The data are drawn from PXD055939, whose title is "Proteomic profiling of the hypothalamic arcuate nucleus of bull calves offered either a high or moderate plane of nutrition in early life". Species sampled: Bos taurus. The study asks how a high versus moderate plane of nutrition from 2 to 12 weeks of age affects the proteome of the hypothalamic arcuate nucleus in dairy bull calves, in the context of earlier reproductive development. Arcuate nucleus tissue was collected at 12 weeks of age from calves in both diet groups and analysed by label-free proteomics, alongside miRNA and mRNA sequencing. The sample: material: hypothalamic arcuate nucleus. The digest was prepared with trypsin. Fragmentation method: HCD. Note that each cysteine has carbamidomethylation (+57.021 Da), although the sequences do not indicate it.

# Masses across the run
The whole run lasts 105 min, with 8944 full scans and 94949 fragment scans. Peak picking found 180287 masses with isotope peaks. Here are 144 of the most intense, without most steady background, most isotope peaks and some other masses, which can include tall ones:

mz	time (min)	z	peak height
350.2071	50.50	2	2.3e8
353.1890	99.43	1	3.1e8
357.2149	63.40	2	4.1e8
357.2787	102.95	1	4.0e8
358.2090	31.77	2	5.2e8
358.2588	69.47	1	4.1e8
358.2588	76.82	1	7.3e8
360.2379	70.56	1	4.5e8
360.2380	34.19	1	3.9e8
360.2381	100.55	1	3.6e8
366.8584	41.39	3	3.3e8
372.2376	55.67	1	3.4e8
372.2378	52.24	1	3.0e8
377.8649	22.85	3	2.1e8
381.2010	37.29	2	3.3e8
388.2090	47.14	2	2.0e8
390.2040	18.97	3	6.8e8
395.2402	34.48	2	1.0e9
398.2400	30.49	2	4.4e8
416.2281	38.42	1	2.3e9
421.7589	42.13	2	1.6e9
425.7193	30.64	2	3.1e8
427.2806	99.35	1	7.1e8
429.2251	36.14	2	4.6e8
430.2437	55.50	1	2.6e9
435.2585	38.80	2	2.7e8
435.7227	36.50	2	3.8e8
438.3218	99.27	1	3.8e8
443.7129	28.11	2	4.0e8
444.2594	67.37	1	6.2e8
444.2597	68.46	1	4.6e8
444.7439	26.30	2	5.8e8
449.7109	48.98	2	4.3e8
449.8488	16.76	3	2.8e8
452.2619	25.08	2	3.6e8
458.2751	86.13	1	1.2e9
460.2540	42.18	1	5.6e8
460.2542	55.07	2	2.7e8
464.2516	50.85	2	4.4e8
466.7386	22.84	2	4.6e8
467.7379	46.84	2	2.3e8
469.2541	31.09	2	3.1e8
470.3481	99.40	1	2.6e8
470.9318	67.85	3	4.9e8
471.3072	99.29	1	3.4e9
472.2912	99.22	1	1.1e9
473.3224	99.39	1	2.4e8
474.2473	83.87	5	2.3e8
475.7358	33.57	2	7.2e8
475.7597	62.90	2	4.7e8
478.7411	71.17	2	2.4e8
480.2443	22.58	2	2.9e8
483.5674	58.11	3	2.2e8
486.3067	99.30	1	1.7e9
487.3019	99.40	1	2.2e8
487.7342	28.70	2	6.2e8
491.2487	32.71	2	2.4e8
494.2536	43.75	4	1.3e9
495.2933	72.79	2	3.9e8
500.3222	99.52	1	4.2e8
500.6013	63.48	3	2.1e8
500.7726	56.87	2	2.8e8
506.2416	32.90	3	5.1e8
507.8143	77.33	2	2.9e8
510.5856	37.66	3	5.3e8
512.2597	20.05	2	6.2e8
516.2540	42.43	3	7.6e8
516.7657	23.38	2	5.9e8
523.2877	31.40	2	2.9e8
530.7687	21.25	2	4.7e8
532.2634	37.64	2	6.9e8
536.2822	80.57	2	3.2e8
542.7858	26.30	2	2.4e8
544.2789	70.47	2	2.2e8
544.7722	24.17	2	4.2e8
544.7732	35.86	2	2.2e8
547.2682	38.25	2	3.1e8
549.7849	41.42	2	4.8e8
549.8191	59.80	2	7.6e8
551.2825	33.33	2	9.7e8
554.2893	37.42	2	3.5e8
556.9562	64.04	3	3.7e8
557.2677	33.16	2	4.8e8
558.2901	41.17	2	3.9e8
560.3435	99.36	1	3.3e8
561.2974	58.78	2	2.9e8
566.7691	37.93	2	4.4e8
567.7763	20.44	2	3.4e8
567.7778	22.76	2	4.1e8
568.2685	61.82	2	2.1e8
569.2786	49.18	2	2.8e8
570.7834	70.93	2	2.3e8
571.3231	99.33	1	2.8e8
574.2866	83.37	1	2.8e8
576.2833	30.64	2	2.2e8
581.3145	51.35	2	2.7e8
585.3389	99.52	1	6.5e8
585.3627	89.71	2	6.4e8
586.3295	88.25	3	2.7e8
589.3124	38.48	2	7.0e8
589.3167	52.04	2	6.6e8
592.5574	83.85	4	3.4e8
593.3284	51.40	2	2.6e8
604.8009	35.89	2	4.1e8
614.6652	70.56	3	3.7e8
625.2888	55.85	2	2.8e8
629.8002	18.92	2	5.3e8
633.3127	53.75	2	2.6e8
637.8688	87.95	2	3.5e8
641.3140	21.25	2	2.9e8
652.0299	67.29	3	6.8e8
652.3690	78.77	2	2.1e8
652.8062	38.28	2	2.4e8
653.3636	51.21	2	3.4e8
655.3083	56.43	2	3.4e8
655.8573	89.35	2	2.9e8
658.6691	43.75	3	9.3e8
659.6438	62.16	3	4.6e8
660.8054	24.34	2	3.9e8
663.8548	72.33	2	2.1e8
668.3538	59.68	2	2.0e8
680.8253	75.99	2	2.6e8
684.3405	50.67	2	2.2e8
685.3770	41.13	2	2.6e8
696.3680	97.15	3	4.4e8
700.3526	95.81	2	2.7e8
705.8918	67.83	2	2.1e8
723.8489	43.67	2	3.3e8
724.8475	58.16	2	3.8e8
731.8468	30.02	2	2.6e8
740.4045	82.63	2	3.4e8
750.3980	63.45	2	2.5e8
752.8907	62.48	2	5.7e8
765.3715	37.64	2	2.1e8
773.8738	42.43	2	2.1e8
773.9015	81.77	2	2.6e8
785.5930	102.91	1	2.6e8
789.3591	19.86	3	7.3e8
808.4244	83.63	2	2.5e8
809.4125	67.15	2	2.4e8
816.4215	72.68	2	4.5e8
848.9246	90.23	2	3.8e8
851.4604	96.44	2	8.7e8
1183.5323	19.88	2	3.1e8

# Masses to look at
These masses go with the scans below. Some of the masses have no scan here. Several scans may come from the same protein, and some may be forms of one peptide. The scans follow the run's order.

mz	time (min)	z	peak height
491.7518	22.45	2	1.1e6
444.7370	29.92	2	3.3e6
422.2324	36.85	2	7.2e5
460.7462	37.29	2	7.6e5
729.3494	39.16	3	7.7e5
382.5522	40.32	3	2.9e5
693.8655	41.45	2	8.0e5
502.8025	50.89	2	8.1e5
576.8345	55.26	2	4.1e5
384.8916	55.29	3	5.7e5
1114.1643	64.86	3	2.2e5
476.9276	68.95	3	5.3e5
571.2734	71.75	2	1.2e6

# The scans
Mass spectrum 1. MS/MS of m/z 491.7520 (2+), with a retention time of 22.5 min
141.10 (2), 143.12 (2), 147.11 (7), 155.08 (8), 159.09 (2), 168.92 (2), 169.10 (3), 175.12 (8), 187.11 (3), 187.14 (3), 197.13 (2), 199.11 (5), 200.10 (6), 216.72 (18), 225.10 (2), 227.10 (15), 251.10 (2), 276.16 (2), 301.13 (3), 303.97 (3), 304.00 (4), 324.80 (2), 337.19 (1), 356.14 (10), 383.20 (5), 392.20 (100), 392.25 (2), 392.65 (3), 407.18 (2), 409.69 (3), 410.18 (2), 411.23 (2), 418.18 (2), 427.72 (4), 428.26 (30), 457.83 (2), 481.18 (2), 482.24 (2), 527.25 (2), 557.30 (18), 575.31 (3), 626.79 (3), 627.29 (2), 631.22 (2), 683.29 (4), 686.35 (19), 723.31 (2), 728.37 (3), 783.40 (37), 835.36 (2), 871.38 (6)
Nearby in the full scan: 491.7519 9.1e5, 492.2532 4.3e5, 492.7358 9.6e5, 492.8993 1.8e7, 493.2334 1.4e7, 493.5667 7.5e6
Possible sequences: {"AGAPEEPGVR": "99%"}
Peak labels: 141.10 [AP-CO internal], 155.08 [PG internal], 169.10 [AP internal], 175.12 [y1], 199.11 [PE-CO internal], 200.10 [b3], 227.10 [PE internal], 356.14 [PEE internal], 383.20 [y7-H2O++], 392.20 [y7++], 411.23 [y4-NH3], 427.72 [y8++], 428.26 [y4], 557.30 [y5], 686.35 [y6], 783.40 [y7]

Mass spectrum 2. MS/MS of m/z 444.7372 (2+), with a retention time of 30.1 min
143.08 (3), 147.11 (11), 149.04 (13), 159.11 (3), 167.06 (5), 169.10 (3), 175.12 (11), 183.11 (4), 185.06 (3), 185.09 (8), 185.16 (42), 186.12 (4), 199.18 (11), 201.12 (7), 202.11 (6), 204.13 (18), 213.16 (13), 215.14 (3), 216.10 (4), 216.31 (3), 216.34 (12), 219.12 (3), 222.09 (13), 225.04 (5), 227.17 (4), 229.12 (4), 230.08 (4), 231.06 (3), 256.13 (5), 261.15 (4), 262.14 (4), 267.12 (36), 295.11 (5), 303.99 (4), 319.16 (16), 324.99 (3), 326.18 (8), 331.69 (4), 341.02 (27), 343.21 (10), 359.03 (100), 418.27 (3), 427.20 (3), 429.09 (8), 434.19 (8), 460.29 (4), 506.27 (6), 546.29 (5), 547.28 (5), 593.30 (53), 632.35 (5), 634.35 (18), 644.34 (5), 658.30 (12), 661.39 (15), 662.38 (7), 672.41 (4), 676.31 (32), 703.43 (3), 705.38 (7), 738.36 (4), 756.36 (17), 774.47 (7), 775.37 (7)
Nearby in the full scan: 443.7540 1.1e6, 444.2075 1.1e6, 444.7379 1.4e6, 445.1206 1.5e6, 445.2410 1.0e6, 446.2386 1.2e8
Possible sequences: {"LLDADDVK": "90%"}
Peak labels: 147.11 [y1], 199.18 [a2], 227.17 [b2], 547.28 [y5], 775.37 [y7]

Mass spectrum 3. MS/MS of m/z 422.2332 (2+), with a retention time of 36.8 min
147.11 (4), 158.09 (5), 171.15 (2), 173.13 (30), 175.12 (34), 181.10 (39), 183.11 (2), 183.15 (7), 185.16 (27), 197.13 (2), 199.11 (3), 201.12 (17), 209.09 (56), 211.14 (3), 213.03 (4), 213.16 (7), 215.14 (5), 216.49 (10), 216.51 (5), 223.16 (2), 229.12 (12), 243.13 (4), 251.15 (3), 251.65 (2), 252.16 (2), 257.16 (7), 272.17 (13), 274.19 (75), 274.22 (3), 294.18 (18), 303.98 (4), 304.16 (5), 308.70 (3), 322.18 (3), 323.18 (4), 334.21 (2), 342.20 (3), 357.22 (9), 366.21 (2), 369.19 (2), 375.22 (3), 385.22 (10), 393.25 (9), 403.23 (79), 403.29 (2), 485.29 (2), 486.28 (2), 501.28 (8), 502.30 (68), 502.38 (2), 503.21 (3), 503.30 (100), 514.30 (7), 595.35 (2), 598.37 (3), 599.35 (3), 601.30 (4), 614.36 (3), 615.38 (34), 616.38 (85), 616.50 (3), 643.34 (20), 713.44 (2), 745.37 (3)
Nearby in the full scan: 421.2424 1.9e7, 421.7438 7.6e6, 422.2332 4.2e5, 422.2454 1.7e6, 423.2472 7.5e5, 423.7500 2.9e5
Possible sequences: {"SLEIEPR": "60%", "SLELEPR": "30%"}
These differ only by I and L, which have the same mass.
Peak labels for the leading candidate: 158.09 [y1-NH3], 173.13 [a2], 175.12 [y1], 183.11 [b2-H2O], 201.12 [b2], 272.17 [y2], 322.18 [y5++], 514.30 [y4], 643.34 [y5]

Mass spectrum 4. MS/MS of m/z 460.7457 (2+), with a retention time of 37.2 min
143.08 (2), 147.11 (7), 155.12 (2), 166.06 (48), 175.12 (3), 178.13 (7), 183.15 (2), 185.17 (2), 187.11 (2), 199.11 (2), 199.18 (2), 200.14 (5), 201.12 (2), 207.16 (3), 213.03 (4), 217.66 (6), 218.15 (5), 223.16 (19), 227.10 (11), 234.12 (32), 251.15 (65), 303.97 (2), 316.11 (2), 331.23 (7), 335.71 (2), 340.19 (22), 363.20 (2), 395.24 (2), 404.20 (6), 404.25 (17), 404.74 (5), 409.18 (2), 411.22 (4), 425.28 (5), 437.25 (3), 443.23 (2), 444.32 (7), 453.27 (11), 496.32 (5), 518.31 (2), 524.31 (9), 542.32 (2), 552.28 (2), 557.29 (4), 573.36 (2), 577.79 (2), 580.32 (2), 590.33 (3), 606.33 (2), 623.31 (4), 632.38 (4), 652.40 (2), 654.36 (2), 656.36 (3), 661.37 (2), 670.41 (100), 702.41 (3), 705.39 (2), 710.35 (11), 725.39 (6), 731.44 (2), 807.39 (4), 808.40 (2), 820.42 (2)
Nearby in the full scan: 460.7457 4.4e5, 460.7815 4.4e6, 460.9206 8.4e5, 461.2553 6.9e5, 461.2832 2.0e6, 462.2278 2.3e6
Possible sequences: {"LPSADVYR": "85%"}
Peak labels: 175.12 [y1], 183.15 [a2], 404.20 [y7++], 437.25 [y3], 552.28 [y4], 623.31 [y5], 710.35 [y6], 807.39 [y7]

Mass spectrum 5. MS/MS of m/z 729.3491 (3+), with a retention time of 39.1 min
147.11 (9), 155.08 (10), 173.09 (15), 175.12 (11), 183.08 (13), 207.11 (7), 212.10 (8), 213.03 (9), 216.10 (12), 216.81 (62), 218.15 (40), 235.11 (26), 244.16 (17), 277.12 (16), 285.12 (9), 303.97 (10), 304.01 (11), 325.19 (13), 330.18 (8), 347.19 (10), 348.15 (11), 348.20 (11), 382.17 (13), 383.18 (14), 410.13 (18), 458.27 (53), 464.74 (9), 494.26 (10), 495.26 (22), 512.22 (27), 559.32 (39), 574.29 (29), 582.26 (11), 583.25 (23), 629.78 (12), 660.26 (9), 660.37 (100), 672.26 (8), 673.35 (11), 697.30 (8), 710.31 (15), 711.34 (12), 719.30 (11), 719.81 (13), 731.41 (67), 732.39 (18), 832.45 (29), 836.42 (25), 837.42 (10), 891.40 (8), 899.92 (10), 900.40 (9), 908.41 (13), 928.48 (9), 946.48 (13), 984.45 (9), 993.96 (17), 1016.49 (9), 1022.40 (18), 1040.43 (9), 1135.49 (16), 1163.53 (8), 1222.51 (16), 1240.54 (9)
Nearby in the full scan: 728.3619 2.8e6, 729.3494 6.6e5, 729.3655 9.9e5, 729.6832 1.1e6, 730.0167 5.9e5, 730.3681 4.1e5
Possible sequences: {"EAGLSQSHDDLSNTATTPSVR": "90%"}
Peak labels: 173.09 [a2], 175.12 [y1], 183.08 [b2-H2O], 216.10 [SQ internal], 458.27 [y4], 464.74 [y9-H2O++], 559.32 [y5], 660.37 [y6], 719.81 [b14-NH3++], 731.41 [y7], 832.45 [y8], 899.92 [y17-NH3++], 928.48 [y9-H2O], 1016.49 [y10-NH3], 1040.43 [b10], 1135.49 [b11-H2O], 1240.54 [b12]

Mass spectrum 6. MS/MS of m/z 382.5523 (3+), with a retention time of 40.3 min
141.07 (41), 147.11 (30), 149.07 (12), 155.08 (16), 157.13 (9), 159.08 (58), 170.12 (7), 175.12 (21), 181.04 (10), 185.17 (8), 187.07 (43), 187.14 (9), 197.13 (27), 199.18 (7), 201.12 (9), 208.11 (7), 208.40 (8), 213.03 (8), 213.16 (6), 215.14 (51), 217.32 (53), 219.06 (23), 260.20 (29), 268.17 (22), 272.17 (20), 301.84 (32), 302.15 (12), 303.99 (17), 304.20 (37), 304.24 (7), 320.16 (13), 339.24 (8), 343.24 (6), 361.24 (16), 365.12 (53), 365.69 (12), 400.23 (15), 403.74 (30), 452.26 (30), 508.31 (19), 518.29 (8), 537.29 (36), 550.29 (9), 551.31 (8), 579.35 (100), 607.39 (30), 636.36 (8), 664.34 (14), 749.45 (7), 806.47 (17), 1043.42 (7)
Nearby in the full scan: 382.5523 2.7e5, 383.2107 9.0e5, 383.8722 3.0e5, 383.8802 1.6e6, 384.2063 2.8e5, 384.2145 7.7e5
Possible sequences: {"EIPGLVHQPR": "99%"}
Peak labels: 175.12 [y1], 215.14 [a2], 268.17 [IPG internal], 272.17 [y2], 301.84 [y8+++], 400.23 [y3], 403.74 [y7++], 452.26 [y8++], 537.29 [y4], 636.36 [y5], 749.45 [y6], 806.47 [y7]

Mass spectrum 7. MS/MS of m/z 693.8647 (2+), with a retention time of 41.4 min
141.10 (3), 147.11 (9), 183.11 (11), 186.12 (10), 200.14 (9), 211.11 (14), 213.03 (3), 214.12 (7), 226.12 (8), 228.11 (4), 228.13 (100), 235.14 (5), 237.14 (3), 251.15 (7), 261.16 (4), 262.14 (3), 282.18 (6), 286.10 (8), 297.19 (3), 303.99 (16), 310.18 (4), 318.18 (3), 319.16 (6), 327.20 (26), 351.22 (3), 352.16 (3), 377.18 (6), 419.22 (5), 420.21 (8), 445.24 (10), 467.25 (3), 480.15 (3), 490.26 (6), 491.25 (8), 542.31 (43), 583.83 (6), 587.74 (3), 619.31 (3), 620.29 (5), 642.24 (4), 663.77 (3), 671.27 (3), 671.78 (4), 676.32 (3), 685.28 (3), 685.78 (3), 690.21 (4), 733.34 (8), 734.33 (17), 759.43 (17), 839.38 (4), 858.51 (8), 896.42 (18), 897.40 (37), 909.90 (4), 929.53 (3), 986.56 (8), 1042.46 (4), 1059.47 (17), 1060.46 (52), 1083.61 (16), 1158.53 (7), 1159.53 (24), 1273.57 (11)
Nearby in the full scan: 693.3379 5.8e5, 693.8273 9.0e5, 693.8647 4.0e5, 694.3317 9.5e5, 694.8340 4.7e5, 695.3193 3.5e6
Possible sequences: {"DSTPGAVSQIQGVK": "90%"}
Peak labels: 147.11 [y1], 286.10 [b3-H2O], 542.31 [y11++], 583.83 [y12-H2O++], 759.43 [y7], 858.51 [y8], 986.56 [y10], 1083.61 [y11]

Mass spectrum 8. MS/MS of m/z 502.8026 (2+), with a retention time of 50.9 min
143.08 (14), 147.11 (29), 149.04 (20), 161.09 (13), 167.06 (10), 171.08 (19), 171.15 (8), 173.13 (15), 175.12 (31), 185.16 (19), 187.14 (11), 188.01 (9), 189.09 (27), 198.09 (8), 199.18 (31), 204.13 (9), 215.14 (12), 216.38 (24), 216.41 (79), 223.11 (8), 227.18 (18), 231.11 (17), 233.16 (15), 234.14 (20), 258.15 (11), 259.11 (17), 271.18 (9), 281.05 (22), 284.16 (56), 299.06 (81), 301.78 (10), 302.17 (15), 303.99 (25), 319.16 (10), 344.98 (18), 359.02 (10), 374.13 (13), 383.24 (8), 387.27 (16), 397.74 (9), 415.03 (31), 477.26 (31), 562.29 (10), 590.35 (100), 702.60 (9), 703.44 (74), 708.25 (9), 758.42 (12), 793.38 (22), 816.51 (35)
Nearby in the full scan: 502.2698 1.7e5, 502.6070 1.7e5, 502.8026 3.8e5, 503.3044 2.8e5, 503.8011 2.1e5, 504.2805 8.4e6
Possible sequences: {"STLIISGVSK": "95%"}
Peak labels: 147.11 [y1], 161.09 [a2], 171.08 [b2-H2O], 189.09 [b2], 234.14 [y2], 258.15 [ISG internal], 284.16 [b3-H2O], 302.17 [b3], 477.26 [y5], 590.35 [y6], 703.44 [y7], 816.51 [y8]

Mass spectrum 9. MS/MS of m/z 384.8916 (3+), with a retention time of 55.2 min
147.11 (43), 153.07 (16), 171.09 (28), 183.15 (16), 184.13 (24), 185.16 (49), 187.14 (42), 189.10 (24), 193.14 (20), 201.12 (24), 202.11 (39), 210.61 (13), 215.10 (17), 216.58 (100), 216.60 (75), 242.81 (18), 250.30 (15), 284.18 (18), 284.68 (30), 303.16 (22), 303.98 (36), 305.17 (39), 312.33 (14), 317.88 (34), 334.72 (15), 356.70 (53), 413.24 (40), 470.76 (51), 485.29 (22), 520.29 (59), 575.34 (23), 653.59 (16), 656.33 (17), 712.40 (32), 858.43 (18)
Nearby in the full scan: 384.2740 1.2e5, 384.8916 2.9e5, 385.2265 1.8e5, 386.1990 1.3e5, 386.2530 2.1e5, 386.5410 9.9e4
Possible sequences: {"IVDIHELSVK": "99%"}
Peak labels: 147.11 [y1], 185.16 [a2], 356.70 [y6++], 413.24 [y7++], 470.76 [y8++], 520.29 [y9++], 575.34 [y5], 712.40 [y6]

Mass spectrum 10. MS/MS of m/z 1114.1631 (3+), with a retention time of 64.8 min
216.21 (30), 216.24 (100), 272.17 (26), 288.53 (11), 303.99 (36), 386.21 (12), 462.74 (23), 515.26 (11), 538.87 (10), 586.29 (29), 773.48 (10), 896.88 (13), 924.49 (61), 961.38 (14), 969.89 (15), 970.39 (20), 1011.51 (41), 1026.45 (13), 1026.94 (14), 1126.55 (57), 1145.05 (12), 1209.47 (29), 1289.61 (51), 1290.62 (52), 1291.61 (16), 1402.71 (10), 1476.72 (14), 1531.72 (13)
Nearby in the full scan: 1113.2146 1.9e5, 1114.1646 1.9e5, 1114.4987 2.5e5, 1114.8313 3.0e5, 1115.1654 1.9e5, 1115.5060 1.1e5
Possible sequences: {"SSSESTEESERPCEITEIYDSPQIAENPR": "90%"}
Peak labels: 272.17 [y2], 386.21 [y3], 462.74 [y8++], 515.26 [y4], 586.29 [y5], 896.88 [b16-NH3++], 924.49 [y8], 961.38 [b17-NH3++], 969.89 [b17++], 970.39 [b17++ M+1], 1011.51 [y9], 1026.45 [b18++], 1126.55 [y10], 1209.47 [b11], 1289.61 [y11], 1290.62 [y11 M+1], 1402.71 [y12], 1531.72 [y13]

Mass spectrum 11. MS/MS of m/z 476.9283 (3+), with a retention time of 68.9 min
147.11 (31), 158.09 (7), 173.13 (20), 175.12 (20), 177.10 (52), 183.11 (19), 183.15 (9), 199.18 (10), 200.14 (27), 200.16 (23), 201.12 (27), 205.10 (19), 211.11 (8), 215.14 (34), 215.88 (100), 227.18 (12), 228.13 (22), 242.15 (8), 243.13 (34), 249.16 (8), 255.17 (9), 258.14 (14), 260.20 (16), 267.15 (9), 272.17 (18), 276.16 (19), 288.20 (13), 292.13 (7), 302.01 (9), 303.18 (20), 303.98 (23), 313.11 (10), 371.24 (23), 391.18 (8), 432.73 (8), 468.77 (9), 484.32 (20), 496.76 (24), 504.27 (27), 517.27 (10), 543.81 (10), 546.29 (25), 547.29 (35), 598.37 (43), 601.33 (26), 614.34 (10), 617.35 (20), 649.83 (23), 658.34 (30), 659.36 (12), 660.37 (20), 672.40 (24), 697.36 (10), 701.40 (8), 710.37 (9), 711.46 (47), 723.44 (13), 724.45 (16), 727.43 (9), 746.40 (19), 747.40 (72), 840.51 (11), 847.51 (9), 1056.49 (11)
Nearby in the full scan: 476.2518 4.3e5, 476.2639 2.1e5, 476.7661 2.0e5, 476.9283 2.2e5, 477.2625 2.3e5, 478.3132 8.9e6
Possible sequences: no reliable match

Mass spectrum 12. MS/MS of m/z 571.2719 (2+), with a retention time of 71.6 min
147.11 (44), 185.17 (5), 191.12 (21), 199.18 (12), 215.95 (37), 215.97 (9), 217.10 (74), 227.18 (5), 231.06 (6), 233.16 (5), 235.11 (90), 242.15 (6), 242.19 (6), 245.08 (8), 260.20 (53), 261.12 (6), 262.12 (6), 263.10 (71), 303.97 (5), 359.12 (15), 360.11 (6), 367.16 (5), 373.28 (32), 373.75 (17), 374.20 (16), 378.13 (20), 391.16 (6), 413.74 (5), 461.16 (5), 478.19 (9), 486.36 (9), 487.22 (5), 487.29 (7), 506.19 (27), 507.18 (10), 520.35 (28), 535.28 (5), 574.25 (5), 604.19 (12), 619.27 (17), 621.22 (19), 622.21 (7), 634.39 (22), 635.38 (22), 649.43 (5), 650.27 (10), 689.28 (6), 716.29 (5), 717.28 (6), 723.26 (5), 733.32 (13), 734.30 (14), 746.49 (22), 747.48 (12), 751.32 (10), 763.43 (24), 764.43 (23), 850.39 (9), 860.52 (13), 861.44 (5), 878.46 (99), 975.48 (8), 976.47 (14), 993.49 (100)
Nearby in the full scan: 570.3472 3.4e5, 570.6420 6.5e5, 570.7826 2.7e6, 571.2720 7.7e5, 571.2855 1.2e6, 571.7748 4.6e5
Possible sequences: {"FDDENFILK isolated at M+1": "90%"}
Peak labels: 147.11 [y1], 199.18 [IL-CO internal], 227.18 [IL internal], 231.06 [DD internal], 235.11 [a2], 242.19 [y2-H2O], 245.08 [DE internal], 260.20 [y2], 262.12 [NF internal], 263.10 [b2], 359.12 [DEN internal], 373.28 [y3], 378.13 [b3], 391.16 [ENF internal], 506.19 [DENF internal], 520.35 [y4], 604.19 [b5-NH3], 621.22 [b5], 634.39 [y5], 763.43 [y6], 861.44 [y7-NH3], 878.46 [y7], 975.48 [y8-H2O], 993.49 [y8]

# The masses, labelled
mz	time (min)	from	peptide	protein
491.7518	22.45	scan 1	AGAPEEPGVR	C2CD2L
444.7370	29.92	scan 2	LLDADDVK	SLC4A1
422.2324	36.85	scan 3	SLEIEPR (I or L uncertain)	SOS1
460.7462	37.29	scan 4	LPSADVYR	SOS1
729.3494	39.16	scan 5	EAGLSQSHDDLSNTATTPSVR	C2CD2L
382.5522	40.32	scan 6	EIPGLVHQPR	C16H1orf21
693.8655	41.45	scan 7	DSTPGAVSQIQGVK	SLC4A1
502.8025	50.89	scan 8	STLIISGVSK	C2CD2L
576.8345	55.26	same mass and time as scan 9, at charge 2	IVDIHELSVK	SOS1
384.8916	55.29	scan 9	IVDIHELSVK	SOS1
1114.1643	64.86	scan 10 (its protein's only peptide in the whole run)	SSSESTEESERPCEITEIYDSPQIAENPR	OPALIN (rests on one peptide)
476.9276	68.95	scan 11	unknown	-
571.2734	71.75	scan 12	FDDENFILK isolated at M+1	PPIA (or a close relative)

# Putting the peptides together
- Scans 1, 5 and 8: 3 peptides of C2CD2L protein (C2CD2L, A7Z071). These scans cover residues 77-86, 533-542 and 657-677 of its 707 residues.
- Scans 2 and 7: 2 peptides of Anion exchange protein (SLC4A1, Q9XSW5). These scans cover residues 762-775 and 904-911 of its 930 residues.
- Scans 3, 4 and 9: 3 peptides of SOS Ras/Rac guanine nucleotide exchange factor 1 (SOS1, A0AAA9TIR9). These scans cover residues 249-258, 569-576 and 1013-1019 of its 1333 residues.